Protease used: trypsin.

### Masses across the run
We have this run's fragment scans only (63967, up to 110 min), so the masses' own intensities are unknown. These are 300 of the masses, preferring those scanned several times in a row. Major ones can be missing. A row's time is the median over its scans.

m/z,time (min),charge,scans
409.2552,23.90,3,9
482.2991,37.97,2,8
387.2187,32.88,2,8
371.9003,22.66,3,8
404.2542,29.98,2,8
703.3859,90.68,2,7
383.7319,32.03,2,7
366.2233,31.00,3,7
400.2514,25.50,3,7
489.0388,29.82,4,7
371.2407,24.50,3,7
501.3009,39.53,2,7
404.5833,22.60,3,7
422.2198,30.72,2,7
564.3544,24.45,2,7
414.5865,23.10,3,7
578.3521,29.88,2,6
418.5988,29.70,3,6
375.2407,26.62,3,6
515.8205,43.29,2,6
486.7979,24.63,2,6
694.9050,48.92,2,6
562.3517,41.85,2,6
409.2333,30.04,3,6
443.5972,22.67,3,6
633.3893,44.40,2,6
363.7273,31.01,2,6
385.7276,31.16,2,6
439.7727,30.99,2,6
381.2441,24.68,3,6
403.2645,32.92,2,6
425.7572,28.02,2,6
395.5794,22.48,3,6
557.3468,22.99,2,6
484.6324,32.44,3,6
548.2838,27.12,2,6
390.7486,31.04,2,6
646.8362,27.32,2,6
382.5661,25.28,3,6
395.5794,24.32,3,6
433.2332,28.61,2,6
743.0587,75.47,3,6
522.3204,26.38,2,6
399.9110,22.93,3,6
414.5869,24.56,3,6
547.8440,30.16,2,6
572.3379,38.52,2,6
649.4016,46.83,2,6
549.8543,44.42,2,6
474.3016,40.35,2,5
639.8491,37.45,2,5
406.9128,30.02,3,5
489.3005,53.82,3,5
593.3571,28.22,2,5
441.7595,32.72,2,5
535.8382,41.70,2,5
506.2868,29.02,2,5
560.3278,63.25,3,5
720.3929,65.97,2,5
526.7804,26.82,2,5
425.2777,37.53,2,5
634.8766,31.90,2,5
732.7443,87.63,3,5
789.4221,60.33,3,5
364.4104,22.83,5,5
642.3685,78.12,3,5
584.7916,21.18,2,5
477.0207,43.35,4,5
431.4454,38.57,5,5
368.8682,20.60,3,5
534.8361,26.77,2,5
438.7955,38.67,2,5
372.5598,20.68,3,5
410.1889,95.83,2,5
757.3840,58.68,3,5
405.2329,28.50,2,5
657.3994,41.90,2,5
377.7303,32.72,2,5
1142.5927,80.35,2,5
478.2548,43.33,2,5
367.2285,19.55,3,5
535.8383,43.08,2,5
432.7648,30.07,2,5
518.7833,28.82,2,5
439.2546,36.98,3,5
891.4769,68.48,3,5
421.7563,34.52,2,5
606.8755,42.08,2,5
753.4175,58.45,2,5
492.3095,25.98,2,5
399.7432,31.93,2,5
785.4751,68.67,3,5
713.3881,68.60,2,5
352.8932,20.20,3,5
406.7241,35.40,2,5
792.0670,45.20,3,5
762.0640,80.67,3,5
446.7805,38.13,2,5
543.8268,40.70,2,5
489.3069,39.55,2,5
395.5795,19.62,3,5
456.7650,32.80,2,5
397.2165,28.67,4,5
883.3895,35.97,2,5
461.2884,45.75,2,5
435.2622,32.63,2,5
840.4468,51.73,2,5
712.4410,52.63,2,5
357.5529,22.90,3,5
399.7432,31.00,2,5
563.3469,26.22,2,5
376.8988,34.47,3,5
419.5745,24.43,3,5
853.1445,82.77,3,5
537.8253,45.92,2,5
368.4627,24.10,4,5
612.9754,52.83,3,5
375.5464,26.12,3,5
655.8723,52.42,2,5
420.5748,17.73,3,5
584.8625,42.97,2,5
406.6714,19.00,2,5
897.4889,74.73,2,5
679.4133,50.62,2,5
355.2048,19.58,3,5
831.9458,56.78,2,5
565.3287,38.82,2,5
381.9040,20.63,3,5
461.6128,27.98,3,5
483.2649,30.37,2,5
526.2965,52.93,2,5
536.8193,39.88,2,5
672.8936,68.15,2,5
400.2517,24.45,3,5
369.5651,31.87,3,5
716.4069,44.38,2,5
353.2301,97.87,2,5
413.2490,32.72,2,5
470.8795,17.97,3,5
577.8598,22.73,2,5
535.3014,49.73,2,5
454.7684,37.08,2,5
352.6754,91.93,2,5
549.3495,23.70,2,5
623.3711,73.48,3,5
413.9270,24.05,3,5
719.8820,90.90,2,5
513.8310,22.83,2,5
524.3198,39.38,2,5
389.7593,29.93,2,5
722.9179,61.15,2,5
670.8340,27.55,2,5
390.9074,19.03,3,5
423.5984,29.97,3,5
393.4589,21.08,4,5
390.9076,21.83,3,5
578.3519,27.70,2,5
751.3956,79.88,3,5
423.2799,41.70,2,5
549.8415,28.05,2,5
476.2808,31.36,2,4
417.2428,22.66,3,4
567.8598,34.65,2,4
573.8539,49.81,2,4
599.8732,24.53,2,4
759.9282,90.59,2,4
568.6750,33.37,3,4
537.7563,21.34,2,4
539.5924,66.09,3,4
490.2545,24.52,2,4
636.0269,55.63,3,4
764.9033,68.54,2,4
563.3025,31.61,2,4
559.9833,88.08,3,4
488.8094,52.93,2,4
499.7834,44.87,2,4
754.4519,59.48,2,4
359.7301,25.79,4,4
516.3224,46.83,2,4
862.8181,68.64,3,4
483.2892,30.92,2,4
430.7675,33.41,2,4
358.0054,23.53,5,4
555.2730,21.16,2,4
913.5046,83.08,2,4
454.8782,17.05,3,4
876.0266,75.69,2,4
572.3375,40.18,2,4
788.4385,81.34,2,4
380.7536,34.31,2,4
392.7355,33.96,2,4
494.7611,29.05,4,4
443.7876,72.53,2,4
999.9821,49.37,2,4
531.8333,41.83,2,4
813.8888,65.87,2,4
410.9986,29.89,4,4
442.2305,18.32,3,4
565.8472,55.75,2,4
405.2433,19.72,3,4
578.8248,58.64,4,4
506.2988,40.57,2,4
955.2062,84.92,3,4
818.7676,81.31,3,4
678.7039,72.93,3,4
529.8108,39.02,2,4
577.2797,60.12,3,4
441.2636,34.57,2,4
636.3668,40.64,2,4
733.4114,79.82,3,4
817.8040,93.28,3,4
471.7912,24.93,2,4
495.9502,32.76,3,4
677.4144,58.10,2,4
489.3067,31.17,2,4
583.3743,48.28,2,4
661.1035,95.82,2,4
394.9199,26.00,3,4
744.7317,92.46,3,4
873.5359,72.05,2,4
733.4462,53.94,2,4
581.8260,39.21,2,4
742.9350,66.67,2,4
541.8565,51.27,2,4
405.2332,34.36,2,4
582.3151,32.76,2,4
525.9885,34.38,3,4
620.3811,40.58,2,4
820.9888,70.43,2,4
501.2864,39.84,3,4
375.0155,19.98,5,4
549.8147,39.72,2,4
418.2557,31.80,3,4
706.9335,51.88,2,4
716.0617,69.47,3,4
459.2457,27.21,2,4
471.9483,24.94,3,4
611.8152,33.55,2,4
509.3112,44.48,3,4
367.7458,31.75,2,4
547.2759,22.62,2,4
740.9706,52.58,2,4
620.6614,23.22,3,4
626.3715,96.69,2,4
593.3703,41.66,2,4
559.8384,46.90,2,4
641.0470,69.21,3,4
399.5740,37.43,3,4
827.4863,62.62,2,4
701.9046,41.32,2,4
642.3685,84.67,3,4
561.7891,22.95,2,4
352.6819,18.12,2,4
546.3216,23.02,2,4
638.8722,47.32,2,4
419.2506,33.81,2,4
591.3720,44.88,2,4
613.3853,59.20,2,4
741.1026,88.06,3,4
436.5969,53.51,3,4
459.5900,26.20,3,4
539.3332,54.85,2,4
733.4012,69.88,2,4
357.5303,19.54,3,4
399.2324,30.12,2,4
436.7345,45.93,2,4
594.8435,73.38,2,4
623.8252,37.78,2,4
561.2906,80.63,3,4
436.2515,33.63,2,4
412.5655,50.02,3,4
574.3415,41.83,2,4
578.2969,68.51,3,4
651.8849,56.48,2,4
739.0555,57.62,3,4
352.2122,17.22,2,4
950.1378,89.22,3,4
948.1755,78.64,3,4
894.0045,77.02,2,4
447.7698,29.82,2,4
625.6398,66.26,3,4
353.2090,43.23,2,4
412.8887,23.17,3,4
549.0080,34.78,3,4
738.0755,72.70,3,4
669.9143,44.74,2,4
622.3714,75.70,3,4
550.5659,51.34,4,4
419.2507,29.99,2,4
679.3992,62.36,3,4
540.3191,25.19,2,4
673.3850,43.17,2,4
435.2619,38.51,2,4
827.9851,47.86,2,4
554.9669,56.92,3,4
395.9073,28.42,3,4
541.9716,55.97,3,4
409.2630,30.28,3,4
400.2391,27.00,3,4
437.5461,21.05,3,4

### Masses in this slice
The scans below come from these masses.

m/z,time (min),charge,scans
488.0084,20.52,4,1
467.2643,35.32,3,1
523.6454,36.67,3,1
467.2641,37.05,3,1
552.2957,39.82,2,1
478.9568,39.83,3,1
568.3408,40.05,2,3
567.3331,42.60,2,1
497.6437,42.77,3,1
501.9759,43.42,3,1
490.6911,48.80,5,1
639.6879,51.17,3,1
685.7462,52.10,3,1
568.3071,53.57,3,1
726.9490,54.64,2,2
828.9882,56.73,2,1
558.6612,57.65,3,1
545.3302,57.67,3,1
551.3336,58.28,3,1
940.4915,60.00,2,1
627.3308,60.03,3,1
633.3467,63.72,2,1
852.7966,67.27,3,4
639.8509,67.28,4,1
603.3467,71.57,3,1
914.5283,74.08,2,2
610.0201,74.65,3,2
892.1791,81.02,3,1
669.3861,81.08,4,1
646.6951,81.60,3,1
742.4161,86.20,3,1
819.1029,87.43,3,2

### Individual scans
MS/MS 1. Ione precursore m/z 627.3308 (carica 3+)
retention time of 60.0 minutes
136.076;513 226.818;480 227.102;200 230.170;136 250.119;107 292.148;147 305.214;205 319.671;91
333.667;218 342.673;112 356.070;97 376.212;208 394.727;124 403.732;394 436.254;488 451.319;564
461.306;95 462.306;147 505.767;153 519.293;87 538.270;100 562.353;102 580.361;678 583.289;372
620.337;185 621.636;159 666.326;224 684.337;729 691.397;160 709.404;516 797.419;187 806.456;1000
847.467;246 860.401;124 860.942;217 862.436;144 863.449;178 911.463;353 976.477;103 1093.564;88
Peak identities:
y1: 451.319
y2: 580.361
y3: 709.404
y4: 806.456
y4(2+): 403.732
b1: 436.254
b2: 583.289
b3: 684.337
b4: 797.419
b5: 911.463
y2-H2O: 562.353
y3-H2O: 691.397
y4-H2O(2+): 394.727
b2-CH4SO: 519.293
b3-CH4SO: 620.337
b3-H2O: 666.326
b5-CH4SO: 847.467
internal-PE: 227.102
imm Y: 136.076
tag ion: 305.214
Shortlist: {"(tmtpro)-MM(ox)TLNYPEEK(tmtpro)": "98%"}

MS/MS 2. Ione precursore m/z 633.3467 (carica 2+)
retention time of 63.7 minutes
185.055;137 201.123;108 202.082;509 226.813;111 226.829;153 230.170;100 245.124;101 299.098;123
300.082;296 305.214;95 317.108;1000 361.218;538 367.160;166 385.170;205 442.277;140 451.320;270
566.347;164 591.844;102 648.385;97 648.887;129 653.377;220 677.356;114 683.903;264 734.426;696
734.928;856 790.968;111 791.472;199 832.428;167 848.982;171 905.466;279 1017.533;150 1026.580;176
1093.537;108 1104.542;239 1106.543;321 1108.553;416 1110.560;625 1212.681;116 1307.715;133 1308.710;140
Peak identities:
y3: 361.218
y7: 832.428
b3: 677.356
b5: 905.466
y2-NH3: 245.124
tag ion: 305.214
Shortlist: {"(tmtpro)-EGWLDVSR": "85%", "anything else": "15%"}

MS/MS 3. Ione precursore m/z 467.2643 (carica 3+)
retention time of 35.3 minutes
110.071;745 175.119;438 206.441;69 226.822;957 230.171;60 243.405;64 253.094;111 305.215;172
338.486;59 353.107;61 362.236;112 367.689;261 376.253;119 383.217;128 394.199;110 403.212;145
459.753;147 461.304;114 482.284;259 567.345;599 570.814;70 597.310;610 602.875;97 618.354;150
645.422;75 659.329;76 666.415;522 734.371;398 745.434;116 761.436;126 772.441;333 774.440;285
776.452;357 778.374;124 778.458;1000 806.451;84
Peak identities:
y1: 175.119
y3: 383.217
y4: 482.284
y5: 597.310
y6: 734.371
y6(2+): 367.689
b2: 567.345
b3: 666.415
b5(2+): 459.753
internal-HN(deam): 253.094
imm H: 110.071
tag ion: 305.215
Shortlist: {"(tmtpro)-YVVHN(deam)VAHR": "99%"}

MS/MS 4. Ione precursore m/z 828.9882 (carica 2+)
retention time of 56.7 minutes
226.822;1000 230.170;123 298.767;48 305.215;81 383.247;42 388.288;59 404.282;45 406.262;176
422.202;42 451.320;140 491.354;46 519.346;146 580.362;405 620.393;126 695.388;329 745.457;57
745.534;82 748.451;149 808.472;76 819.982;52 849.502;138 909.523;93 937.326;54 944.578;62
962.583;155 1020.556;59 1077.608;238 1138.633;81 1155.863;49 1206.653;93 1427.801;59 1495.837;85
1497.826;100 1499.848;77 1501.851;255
Peak identities:
y1: 451.320
y2: 580.362
y3: 695.388
y4: 808.472
y5: 909.523
y7: 1138.633
b1: 406.262
b2: 519.346
b3: 620.393
b4: 748.451
b5: 849.502
b6: 962.583
b7: 1077.608
b8: 1206.653
y6-NH3: 1020.556
b6-H2O: 944.578
a2: 491.354
p-H2O(2+): 819.982
tag ion: 305.215
Shortlist: {"(tmtpro)-TLTQTLN(deam)EK(tmtpro)": "99%"}

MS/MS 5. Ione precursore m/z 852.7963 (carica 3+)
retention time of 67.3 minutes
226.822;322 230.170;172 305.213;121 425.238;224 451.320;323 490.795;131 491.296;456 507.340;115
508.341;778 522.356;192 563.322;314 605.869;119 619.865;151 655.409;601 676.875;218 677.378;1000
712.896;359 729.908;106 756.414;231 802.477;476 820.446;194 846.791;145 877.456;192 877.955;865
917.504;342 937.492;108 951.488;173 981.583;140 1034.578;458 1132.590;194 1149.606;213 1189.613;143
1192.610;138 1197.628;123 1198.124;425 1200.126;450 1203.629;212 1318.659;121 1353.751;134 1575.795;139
Peak identities:
y1: 451.320
y2: 508.341
y3: 655.409
y4: 802.477
y5: 917.504
y7: 1132.590
y8: 1203.629
y9: 1318.659
y12: 1575.795
b3: 981.583
b3(2+): 491.296
b5(2+): 563.322
b6(2+): 619.865
b7: 1353.751
b7(2+): 677.378
b8(2+): 712.896
b9(2+): 756.414
b10(2+): 820.446
b11(2+): 877.955
b12(2+): 951.488
p-H2O(3+): 846.791
tag ion: 305.213
Shortlist: {"(tmtpro)-K(tmtpro)EDGSIDASQDFFGK(tmtpro)": "99%"}

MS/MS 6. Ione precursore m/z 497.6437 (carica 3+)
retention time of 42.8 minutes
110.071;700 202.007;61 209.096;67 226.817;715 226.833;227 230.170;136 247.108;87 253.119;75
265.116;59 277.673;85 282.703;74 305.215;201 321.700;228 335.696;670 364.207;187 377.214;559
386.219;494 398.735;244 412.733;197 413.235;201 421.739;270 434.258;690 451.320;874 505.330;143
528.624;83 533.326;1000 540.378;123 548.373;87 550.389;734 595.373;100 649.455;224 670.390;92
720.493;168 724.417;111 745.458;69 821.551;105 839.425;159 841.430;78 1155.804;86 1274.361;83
Peak identities:
y1: 451.320
y2: 550.389
y3: 649.455
y4: 720.493
b1: 434.258
b2: 533.326
b3: 670.390
b3(2+): 335.696
b4(2+): 386.219
b5(2+): 421.739
b4-H2O(2+): 377.214
b5-H2O(2+): 412.733
a2: 505.330
imm H: 110.071
tag ion: 305.215
b5-H2O(2+) iso1: 413.235
Shortlist: {"(tmtpro)-EVHTAVVK(tmtpro)": "99%"}

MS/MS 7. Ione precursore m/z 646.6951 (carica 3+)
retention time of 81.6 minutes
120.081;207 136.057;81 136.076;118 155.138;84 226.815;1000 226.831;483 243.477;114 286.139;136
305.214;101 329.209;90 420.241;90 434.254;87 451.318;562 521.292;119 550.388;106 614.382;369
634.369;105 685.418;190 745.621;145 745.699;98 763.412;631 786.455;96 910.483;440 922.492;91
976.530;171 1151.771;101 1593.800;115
Peak identities:
y1: 451.318
y2: 614.382
y3: 685.418
y4: 786.455
b1: 434.254
b2: 521.292
b3: 634.369
b4: 763.412
b5: 910.483
imm F: 120.081
imm Y: 136.076
tag ion: 305.214
Shortlist: {"(tmtpro)-ESLEFLETAYK(tmtpro)": "99%"}

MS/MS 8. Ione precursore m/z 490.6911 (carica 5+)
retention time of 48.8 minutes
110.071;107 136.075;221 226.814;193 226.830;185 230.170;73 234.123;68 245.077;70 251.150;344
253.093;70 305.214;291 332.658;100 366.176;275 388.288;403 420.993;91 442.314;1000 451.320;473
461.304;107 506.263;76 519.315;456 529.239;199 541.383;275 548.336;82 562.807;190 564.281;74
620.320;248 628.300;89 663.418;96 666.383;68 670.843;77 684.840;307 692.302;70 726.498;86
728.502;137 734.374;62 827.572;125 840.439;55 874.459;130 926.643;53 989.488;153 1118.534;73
Peak identities:
y1: 451.320
y2(2+): 442.314
y4(2+): 541.383
y6(2+): 663.418
b2: 251.150
b3: 366.176
b4: 529.239
b5: 692.302
b6(2+): 562.807
b7(2+): 620.320
b8(2+): 684.840
b9(2+): 734.374
internal-DE: 245.077
internal-HD: 253.093
internal-K(tmtpro)D: 548.336
internal-YK(tmtpro)DE: 840.439
internal-DYYK(tmtpro): 874.459
imm H: 110.071
imm Y: 136.075
tag ion: 305.214
Shortlist: {"LHDYYK(tmtpro)DEVVK(tmtpro)K(tmtpro)": "99%"}

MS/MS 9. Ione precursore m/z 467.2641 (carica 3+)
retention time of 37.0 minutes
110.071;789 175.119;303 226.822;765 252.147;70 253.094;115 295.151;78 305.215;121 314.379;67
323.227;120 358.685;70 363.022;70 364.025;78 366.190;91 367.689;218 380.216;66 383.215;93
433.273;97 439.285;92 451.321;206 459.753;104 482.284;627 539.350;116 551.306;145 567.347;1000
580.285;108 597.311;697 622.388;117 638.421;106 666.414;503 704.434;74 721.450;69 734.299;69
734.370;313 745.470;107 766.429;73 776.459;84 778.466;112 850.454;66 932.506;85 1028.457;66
Same precursor as scan 3, but 2 min later. The peaks in common include scan 3's b3, b5(2+), y1, y3, y4, y5, y6 and y6(2+).
Peak identities:
y1: 175.119
y3: 383.215
y4: 482.284
y5: 597.311
y6: 734.370
y6(2+): 367.689
y8: 932.506
b2: 567.347
b3: 666.414
b5(2+): 459.753
y2-NH3: 295.151
y3-NH3: 366.190
y5-NH3: 580.285
a2: 539.350
a3: 638.421
internal-HN(deam): 253.094
imm H: 110.071
tag ion: 305.215
Shortlist: {"(tmtpro)-YVVHN(deam)VAHR": "99%"}

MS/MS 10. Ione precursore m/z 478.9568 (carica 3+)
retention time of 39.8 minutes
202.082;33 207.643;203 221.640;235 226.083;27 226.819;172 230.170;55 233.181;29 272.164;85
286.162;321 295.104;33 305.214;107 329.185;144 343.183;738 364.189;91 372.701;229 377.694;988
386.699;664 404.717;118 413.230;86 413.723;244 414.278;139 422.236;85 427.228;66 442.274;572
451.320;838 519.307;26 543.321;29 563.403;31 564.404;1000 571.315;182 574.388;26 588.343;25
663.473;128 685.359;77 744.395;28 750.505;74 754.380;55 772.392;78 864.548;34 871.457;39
Peak identities:
y1: 451.320
y2: 564.404
y3: 663.473
y4: 750.505
y5: 864.548
b1: 442.274
b1(2+): 221.640
b2: 571.315
b2(2+): 286.162
b3: 685.359
b3(2+): 343.183
b4: 772.392
b4(2+): 386.699
b5: 871.457
b4-H2O: 754.380
b4-H2O(2+): 377.694
b5-H2O(2+): 427.228
a1: 414.278
a2: 543.321
a4: 744.395
internal-NS: 202.082
tag ion: 305.214
Shortlist: {"(tmtpro)-HENSVLK(tmtpro)": "99%"}

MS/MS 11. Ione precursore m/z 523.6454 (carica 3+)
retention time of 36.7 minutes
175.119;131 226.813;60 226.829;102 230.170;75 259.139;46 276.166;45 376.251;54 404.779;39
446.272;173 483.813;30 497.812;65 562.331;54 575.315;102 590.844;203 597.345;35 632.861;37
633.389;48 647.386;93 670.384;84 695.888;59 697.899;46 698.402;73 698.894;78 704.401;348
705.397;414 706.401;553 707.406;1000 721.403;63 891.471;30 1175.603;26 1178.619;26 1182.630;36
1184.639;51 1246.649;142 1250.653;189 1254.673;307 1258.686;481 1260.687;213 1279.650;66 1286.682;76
Peak identities:
y1: 175.119
y2: 276.166
y4: 446.272
y5: 575.315
y8(2+): 597.345
b1: 376.251
b2(2+): 404.779
b4(2+): 497.812
b5(2+): 562.331
b6(2+): 590.844
b7(2+): 647.386
y2-NH3: 259.139
Shortlist: {"(tmtpro)-AK(tmtpro)GEEGLTR": "99%"}

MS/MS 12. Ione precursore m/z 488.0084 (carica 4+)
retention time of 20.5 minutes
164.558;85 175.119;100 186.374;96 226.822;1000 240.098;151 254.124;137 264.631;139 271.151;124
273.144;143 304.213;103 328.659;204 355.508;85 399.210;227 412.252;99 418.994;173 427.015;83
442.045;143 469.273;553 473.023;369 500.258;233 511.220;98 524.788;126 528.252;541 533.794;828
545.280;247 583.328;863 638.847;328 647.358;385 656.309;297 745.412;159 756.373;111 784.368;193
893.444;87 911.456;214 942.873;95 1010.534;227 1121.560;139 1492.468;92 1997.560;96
Peak identities:
y1: 175.119
y2(2+): 304.213
y4(2+): 412.252
y5(2+): 469.273
y6(2+): 533.794
y7(2+): 583.328
y8(2+): 647.358
b2: 271.151
b3: 399.210
b4: 528.252
b4(2+): 264.631
b5: 656.309
b5(2+): 328.659
b6: 784.368
y6-H2O(2+): 524.788
y8-NH3(2+): 638.847
b2-NH3: 254.124
b4-NH3: 511.220
a4: 500.258
a6: 756.373
Shortlist: {"NRQEQQVENSEK(tmtpro)R": "99%"}

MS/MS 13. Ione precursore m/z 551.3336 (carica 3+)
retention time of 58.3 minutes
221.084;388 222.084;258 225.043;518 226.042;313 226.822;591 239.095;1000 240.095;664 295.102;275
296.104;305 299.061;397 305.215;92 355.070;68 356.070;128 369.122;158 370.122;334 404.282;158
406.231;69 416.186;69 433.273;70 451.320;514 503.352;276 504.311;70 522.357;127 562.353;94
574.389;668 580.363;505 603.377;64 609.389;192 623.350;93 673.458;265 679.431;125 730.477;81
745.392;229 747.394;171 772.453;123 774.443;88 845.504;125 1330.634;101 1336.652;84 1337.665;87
Peak identities:
y1: 451.320
y2: 580.363
y3: 679.431
b1: 404.282
b2: 503.352
b3: 574.389
b4: 673.458
b5: 730.477
b6: 845.504
y2-H2O: 562.353
tag ion: 305.215
Shortlist: {"(tmtpro)-VVAVGDQVEK(tmtpro)": "99%"}

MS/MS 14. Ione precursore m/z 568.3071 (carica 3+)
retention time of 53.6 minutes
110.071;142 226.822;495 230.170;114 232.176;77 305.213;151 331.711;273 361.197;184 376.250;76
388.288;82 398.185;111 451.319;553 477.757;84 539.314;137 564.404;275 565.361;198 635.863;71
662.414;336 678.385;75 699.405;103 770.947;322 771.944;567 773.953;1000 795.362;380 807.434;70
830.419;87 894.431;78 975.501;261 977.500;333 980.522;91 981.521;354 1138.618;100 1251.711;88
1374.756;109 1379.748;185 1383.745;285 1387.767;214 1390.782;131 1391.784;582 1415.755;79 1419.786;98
Peak identities:
y1: 451.319
y2: 565.361
y3: 662.414
y3(2+): 331.711
b4: 795.362
b5: 894.431
b6-CH4SO: 977.500
tag ion: 305.213
Shortlist: {"(tmtpro)-M(ox)NNDVFPNK(tmtpro)": "99%"}

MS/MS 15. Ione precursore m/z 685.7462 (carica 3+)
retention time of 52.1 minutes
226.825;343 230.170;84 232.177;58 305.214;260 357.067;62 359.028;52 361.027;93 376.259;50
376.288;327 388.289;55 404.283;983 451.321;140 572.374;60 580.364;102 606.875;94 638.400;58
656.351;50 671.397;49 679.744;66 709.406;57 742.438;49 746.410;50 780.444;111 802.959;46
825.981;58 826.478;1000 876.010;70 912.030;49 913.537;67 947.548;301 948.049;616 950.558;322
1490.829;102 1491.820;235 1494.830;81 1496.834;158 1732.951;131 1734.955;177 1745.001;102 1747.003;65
Peak identities:
y1: 451.321
y2: 580.364
y3: 709.406
y4: 780.444
y5(2+): 606.875
y6(2+): 671.397
y8(2+): 742.438
y10(2+): 826.478
b1: 404.283
b3: 572.374
b7(2+): 638.400
b10(2+): 802.959
a1: 376.288
p-H2O(3+): 679.744
tag ion: 305.214
Shortlist: {"(tmtpro)-VPAAAEK(tmtpro)AEEK(tmtpro)": "99%"}

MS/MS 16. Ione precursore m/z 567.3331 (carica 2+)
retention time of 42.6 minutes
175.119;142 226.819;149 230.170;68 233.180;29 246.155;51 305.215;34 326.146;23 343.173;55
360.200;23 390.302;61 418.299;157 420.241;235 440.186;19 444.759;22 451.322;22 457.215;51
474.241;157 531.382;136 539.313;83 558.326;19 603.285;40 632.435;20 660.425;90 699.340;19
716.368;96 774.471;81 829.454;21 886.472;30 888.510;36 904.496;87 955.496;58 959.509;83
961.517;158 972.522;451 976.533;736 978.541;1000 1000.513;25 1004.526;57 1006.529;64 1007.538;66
Peak identities:
y1: 175.119
y2: 246.155
y3: 360.200
y4: 474.241
y5: 603.285
y6: 716.368
b1: 418.299
b2: 531.382
b3: 660.425
b4: 774.471
b5: 888.510
y3-NH3: 343.173
y4-NH3: 457.215
y6-NH3: 699.340
a1: 390.302
a3: 632.435
p-H2O(2+): 558.326
tag ion: 305.215
Shortlist: {"(tmtpro)-LIENNAR": "99%"}

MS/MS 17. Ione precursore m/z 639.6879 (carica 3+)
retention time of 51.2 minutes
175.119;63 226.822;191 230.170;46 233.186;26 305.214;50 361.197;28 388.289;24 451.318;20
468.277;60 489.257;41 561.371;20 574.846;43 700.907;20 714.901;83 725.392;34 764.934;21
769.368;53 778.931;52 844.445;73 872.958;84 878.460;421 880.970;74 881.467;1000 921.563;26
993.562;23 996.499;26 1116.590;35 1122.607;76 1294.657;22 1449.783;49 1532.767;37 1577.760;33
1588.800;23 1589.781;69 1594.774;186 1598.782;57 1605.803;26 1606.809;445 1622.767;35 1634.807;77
Peak identities:
y1: 175.119
y2: 361.197
y3: 489.257
y4: 921.563
y6(2+): 574.846
y9: 1449.783
y9(2+): 725.392
b1: 468.277
b4: 769.368
b6: 996.499
b7(2+): 714.901
b8(2+): 778.931
tag ion: 305.214
Shortlist: {"(tmtpro)-YGDEQVK(tmtpro)QWR": "90%"}

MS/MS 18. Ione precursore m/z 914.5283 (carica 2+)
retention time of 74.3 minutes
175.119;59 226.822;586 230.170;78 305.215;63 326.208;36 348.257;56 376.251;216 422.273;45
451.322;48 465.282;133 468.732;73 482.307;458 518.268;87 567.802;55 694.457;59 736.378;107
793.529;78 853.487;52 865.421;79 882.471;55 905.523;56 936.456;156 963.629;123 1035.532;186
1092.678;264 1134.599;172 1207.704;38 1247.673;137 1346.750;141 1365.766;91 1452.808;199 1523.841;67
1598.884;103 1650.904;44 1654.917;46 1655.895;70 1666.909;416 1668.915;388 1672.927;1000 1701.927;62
Peak identities:
y1: 175.119
y4: 482.307
y6: 694.457
y7: 793.529
y9: 963.629
y10: 1092.678
y11: 1207.704
y13: 1365.766
y14: 1452.808
b1: 376.251
b5: 736.378
b6: 865.421
b7: 936.456
b8: 1035.532
b9: 1134.599
b10: 1247.673
b11: 1346.750
y4-NH3: 465.282
a1: 348.257
p-H2O(2+): 905.523
tag ion: 305.215
Shortlist: {"(tmtpro)-ASGTDEAVVLVPPIR": "99%"}

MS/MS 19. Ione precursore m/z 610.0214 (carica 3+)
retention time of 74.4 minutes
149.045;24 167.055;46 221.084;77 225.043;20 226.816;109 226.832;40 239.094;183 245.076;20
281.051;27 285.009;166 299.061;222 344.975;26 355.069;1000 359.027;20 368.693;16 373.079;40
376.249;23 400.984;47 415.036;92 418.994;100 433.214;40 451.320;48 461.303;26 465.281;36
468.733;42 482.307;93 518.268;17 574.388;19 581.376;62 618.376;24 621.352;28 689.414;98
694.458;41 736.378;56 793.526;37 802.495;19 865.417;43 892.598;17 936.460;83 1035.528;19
The same neutral mass as scan 18, in a different charge state and at about the same time. Recurring here: that scan's b1, b5, b6, b7, b8, y4, y6 and y7.
Peak identities:
y4: 482.307
y5: 581.376
y6: 694.458
y7: 793.526
y8: 892.598
b1: 376.249
b4: 621.352
b5: 736.378
b6: 865.417
b7: 936.460
b8: 1035.528
y4-NH3: 465.281
Shortlist: {"(tmtpro)-ASGTDEAVVLVPPIR": "99%"}

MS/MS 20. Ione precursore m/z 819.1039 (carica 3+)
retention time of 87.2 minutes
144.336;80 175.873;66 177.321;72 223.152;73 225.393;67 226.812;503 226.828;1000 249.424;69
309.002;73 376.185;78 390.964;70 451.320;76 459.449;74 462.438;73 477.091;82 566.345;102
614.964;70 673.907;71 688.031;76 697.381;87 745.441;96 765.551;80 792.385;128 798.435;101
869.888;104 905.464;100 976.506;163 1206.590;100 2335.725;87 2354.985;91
Peak identities:
y1: 451.320
y2: 566.345
y3: 697.381
y4: 798.435
b4: 792.385
b5: 905.464
b6: 976.506
b8: 1206.590
Shortlist: {"(tmtpro)-DGQ(deam)WIATEPLAGLTMDK(tmtpro)": "90%"}

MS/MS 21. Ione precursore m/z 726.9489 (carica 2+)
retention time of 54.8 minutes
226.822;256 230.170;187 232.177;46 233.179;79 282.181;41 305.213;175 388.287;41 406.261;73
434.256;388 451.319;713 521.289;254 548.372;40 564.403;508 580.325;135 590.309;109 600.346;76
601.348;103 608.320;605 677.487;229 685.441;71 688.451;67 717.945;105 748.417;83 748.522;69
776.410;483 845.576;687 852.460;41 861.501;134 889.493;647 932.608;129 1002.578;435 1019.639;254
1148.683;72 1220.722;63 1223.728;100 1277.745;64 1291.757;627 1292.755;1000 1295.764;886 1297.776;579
Peak identities:
y1: 451.319
y2: 564.403
y3: 677.487
y4: 748.522
y5: 845.576
y6: 932.608
y7: 1019.639
b1: 434.256
b2: 521.289
b3: 608.320
b5: 776.410
b6: 889.493
b7: 1002.578
b3-H2O: 590.309
a1: 406.261
a3: 580.325
a5: 748.417
a6: 861.501
p-H2O(2+): 717.945
internal-PAI: 282.181
tag ion: 305.213
Shortlist: {"(tmtpro)-ESSPAIIK(tmtpro)": "99%"}

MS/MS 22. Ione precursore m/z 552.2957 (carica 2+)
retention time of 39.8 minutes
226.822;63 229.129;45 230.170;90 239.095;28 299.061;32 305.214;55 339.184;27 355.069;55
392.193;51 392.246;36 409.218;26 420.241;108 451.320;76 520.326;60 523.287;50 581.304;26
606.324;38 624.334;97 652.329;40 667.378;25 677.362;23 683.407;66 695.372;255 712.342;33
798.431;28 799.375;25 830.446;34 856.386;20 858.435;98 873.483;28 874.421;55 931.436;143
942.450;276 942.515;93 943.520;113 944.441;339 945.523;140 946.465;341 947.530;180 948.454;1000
Peak identities:
y3: 409.218
y5: 581.304
y6: 712.342
b1: 392.246
b2: 523.287
b3: 624.334
b4: 695.372
b5: 858.435
y2-NH3: 229.129
y3-NH3: 392.193
b3-H2O: 606.324
b4-H2O: 677.362
a4: 667.378
tag ion: 305.214
Shortlist: {"(tmtpro)-SMTAYAR": "99%"}

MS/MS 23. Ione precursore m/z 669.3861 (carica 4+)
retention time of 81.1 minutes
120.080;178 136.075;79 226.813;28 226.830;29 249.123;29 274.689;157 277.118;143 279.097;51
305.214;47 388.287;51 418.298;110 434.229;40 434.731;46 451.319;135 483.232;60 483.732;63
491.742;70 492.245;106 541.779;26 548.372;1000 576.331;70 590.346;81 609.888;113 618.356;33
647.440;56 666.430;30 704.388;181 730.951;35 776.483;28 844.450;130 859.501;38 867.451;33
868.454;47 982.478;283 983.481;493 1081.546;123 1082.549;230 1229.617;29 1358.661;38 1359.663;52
Peak identities:
y6: 618.356
y8: 844.450
b3: 576.331
b6(2+): 609.888
b7(2+): 666.430
b8(2+): 730.951
b10(2+): 859.501
tag ion: 305.214
Shortlist: {"(tmtpro)-GVDPLK(tmtpro)LEQELPESGVSLR": "90%"}
Likely interfering peptide: (tmtpro)-LGDNYDVFEVPK(tmtpro) (3+, m/z 668.70): y1 451.319, y2 548.372, b3 590.346, y3 647.440, b4 704.388, y4 776.483, b5 867.451, b6 982.478, b7 1081.546

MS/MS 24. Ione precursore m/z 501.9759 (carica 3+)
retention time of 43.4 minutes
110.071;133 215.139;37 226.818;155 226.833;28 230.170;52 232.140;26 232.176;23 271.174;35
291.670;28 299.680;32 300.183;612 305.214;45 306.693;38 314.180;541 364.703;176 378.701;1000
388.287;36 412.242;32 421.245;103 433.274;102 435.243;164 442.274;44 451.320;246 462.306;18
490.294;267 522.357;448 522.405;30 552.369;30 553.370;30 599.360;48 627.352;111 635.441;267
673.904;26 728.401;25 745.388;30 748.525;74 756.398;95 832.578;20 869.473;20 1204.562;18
Peak identities:
y1: 451.320
y2: 522.357
y3: 635.441
y4: 748.525
b1: 433.274
b2: 490.294
b3: 627.352
b3(2+): 314.180
b4: 756.398
b4(2+): 378.701
b5: 869.473
b5(2+): 435.243
a3: 599.360
a4: 728.401
imm H: 110.071
tag ion: 305.214
Shortlist: {"(tmtpro)-QGHEIIAK(tmtpro)": "99%"}

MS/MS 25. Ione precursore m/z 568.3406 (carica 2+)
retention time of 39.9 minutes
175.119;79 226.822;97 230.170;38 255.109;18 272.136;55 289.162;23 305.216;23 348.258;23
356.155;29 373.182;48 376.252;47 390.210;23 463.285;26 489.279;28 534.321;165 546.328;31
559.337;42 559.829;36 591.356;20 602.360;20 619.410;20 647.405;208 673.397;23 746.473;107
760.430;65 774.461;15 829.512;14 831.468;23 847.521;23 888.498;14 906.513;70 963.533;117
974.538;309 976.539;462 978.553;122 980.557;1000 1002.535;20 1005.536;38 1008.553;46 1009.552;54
Peak identities:
y1: 175.119
y2: 289.162
y3: 390.210
y4: 489.279
y5: 602.360
y6: 673.397
y7: 760.430
b1: 376.252
b2: 463.285
b3: 534.321
b4: 647.405
b5: 746.473
b6: 847.521
y2-NH3: 272.136
y3-NH3: 373.182
b6-H2O: 829.512
a1: 348.258
a4: 619.410
p-H2O(2+): 559.337
p-NH3(2+): 559.829
tag ion: 305.216
Shortlist: {"(tmtpro)-ASAIVTNR": "99%"}

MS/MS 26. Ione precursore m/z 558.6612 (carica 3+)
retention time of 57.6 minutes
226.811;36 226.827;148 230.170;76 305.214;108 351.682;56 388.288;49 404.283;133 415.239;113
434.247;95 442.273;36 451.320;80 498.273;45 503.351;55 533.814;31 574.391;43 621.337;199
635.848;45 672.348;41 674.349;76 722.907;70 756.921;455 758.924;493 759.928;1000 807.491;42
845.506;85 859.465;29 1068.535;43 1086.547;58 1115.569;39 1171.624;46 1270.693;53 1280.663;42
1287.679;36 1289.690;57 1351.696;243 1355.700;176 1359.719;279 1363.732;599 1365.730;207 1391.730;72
Peak identities:
y1: 451.320
y4: 807.491
y8: 1171.624
y9: 1270.693
y9(2+): 635.848
b1: 404.283
b2: 503.351
b3: 574.391
tag ion: 305.214
Shortlist: {"(tmtpro)-VVAVGDQVEK(tmtpro), carrying a sodium ion in place of a proton (+21.982 Da) at an undetermined site": "40%", "anything else": "60%"}

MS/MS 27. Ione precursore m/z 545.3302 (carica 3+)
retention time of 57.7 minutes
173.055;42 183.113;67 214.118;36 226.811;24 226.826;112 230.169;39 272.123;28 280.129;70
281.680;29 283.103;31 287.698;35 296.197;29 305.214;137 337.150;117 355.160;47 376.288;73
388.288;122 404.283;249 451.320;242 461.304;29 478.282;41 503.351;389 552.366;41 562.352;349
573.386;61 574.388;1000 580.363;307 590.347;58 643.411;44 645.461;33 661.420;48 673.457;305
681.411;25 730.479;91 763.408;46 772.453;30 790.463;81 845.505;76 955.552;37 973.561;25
Relative to scan 13, the neutral mass is about 18.01 Da lighter. The peaks in common include that scan's b1, b2, b3, b4, b5, b6 and y1. Shifted by that mass: scan 13's y2 to 562.352, y3 to 661.420.
Peak identities:
y1: 451.320
y2: 562.352
y2(2+): 281.680
y3: 661.420
b1: 404.283
b2: 503.351
b3: 574.388
b4: 673.457
b5: 730.479
b6: 845.505
b7: 973.561
y3-H2O: 643.411
y4-NH3: 772.453
b7-H2O: 955.552
a1: 376.288
a4: 645.461
internal-GD: 173.055
internal-VGD: 272.123
tag ion: 305.214
Shortlist: {"(tmtpro)-VVAVGDQVE(-h2o)K(tmtpro)": "70%", "anything else": "30%"}

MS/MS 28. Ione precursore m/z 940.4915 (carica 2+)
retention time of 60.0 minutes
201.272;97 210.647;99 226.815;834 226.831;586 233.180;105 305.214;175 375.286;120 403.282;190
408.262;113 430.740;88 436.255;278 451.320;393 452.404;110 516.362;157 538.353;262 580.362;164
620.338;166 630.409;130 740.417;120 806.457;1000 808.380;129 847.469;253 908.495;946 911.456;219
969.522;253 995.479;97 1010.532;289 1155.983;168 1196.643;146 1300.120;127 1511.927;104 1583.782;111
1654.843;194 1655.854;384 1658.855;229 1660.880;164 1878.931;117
The same neutral mass as scan 1, in a different charge state and at about the same time. Shared peaks include scan 1's b1, b5, y1, y2 and y4.
Peak identities:
y1: 451.320
y2: 580.362
y4: 806.457
y5: 969.522
y7: 1196.643
b1: 436.255
b5: 911.456
b3-CH4SO: 620.338
b5-CH4SO: 847.469
b6-CH4SO: 1010.532
a1: 408.262
p-CH4SO(2+): 908.495
tag ion: 305.214
Shortlist: {"(tmtpro)-MM(ox)TLNYPEEK(tmtpro)": "95%"}

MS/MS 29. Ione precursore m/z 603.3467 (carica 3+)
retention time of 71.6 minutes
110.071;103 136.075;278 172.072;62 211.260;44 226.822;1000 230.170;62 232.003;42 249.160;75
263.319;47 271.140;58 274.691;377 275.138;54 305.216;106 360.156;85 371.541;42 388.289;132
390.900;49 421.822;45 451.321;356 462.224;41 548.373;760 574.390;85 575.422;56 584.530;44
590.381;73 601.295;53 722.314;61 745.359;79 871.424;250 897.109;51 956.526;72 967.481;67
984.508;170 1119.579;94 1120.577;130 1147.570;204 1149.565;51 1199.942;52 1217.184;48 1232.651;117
Peak identities:
y1: 451.321
y2: 548.373
y2(2+): 274.691
b2: 172.072
b3: 271.140
b8: 871.424
b9: 984.508
b10: 1147.570
b9-NH3: 967.481
a10: 1119.579
imm Y: 136.075
tag ion: 305.216
a10 iso1: 1120.577
Shortlist: {"NGVSDRLELYLPK(tmtpro)": "99%"}

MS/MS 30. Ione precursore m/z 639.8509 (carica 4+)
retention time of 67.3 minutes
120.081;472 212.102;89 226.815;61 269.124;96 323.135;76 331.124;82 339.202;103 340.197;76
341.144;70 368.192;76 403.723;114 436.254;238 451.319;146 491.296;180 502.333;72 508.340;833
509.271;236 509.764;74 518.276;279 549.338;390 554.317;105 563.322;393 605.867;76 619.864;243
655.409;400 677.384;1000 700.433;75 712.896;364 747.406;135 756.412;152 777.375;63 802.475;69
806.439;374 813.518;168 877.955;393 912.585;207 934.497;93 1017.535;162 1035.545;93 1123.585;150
The same neutral mass as scan 5, at another charge and at about the same time. Recurring here: scan 5's b7(2+), b8(2+), b9(2+), b11(2+), y1, y2, y3 and y4.
Peak identities:
y1: 451.319
y2: 508.340
y3: 655.409
y4: 802.475
b3(2+): 491.296
b5(2+): 563.322
b6(2+): 619.864
b7(2+): 677.384
b8(2+): 712.896
b9(2+): 756.412
b11(2+): 877.955
b5-H2O(2+): 554.317
b9-H2O(2+): 747.406
internal-SQD: 331.124
imm F: 120.081
Shortlist: {"(tmtpro)-K(tmtpro)EDGSIDASQDFFGK(tmtpro)": "99%"}

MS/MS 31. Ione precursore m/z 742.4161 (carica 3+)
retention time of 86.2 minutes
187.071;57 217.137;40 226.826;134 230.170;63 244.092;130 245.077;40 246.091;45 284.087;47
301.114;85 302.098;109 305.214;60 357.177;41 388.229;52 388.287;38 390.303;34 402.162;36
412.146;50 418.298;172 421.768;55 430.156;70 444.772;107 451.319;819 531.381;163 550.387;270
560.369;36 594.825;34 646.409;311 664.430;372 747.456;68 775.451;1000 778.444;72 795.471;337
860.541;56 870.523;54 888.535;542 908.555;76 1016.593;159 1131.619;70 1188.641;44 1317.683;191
Peak identities:
y1: 451.319
y2: 550.387
y3: 664.430
y4: 795.471
y5: 908.555
b1: 418.298
b2: 531.381
b3: 646.409
b4: 775.451
b5: 888.535
b6: 1016.593
b7: 1131.619
b8: 1188.641
b9: 1317.683
y4-NH3: 778.444
b5-H2O: 870.523
a1: 390.303
a4: 747.456
a5: 860.541
internal-GE: 187.071
internal-QD: 244.092
internal-DE: 245.077
internal-MN: 246.091
internal-DGE-H2O: 284.087
internal-QDG: 301.114
internal-DGE: 302.098
internal-IQD: 357.177
internal-QDGE: 430.156
tag ion: 305.214
Shortlist: {"(tmtpro)-LLDEIQDGEIMNVK(tmtpro)": "99%"}

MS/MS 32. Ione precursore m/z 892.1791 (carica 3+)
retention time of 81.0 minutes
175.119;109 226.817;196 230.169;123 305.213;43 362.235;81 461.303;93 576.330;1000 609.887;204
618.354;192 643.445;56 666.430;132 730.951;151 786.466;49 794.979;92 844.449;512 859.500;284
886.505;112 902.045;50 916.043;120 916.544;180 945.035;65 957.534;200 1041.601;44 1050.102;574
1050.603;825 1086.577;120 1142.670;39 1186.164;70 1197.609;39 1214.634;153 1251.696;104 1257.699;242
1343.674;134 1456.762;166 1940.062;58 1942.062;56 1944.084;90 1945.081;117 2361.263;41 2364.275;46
Same neutral mass as scan 23, in a different charge state and at about the same time. The peaks in common include that scan's b3, b6(2+), b7(2+), b8(2+), b10(2+), y6 and y8.
Peak identities:
y1: 175.119
y6: 618.354
y8: 844.449
y9: 957.534
y10: 1086.577
y11: 1214.634
y12: 1343.674
y13: 1456.762
y14(2+): 945.035
y16(2+): 1050.102
b1: 362.235
b2: 461.303
b3: 576.330
b5: 786.466
b6(2+): 609.887
b7(2+): 666.430
b8(2+): 730.951
b9(2+): 794.979
b10(2+): 859.500
b11(2+): 916.043
y11-NH3: 1197.609
p-NH3(3+): 886.505
internal-PLK(tmtpro): 643.445
tag ion: 305.213
b11(2+) iso1: 916.544
y16(2+) iso1: 1050.603
Shortlist: {"(tmtpro)-GVDPLK(tmtpro)LEQELPESGVSLR": "99%"}

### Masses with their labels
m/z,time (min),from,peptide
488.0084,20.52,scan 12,NRQEQQVENSEK(tmtpro)R
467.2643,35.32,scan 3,(tmtpro)-YVVHN(deam)VAHR
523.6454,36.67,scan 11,(tmtpro)-AK(tmtpro)GEEGLTR
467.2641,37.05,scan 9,(tmtpro)-YVVHN(deam)VAHR
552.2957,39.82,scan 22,(tmtpro)-SMTAYAR
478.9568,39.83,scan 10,(tmtpro)-HENSVLK(tmtpro)
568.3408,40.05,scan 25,(tmtpro)-ASAIVTNR
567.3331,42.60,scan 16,(tmtpro)-LIENNAR
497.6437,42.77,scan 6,(tmtpro)-EVHTAVVK(tmtpro)
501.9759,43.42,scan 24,(tmtpro)-QGHEIIAK(tmtpro)
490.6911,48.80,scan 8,LHDYYK(tmtpro)DEVVK(tmtpro)K(tmtpro)
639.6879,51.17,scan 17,(tmtpro)-YGDEQVK(tmtpro)QWR
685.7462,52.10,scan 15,(tmtpro)-VPAAAEK(tmtpro)AEEK(tmtpro)
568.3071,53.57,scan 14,(tmtpro)-M(ox)NNDVFPNK(tmtpro)
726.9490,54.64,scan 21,(tmtpro)-ESSPAIIK(tmtpro)
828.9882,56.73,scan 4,(tmtpro)-TLTQTLN(deam)EK(tmtpro)
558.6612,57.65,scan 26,"(tmtpro)-VVAVGDQVEK(tmtpro) and a sodium ion in place of a proton (+21.982 Da), position not fixed by the fragments (only a guess)"
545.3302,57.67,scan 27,(tmtpro)-VVAVGDQVE(-h2o)K(tmtpro) (uncertain)
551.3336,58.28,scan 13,(tmtpro)-VVAVGDQVEK(tmtpro)
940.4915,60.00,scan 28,(tmtpro)-MM(ox)TLNYPEEK(tmtpro)
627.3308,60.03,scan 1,(tmtpro)-MM(ox)TLNYPEEK(tmtpro)
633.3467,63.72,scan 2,(tmtpro)-EGWLDVSR
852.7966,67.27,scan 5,(tmtpro)-K(tmtpro)EDGSIDASQDFFGK(tmtpro)
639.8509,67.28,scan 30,(tmtpro)-K(tmtpro)EDGSIDASQDFFGK(tmtpro)
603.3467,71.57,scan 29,NGVSDRLELYLPK(tmtpro)
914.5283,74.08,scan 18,(tmtpro)-ASGTDEAVVLVPPIR
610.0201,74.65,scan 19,(tmtpro)-ASGTDEAVVLVPPIR
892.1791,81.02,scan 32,(tmtpro)-GVDPLK(tmtpro)LEQELPESGVSLR
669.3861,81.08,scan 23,(tmtpro)-GVDPLK(tmtpro)LEQELPESGVSLR
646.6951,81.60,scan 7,(tmtpro)-ESLEFLETAYK(tmtpro)
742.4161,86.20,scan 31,(tmtpro)-LLDEIQDGEIMNVK(tmtpro)
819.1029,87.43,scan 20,(tmtpro)-DGQ(deam)WIATEPLAGLTMDK(tmtpro)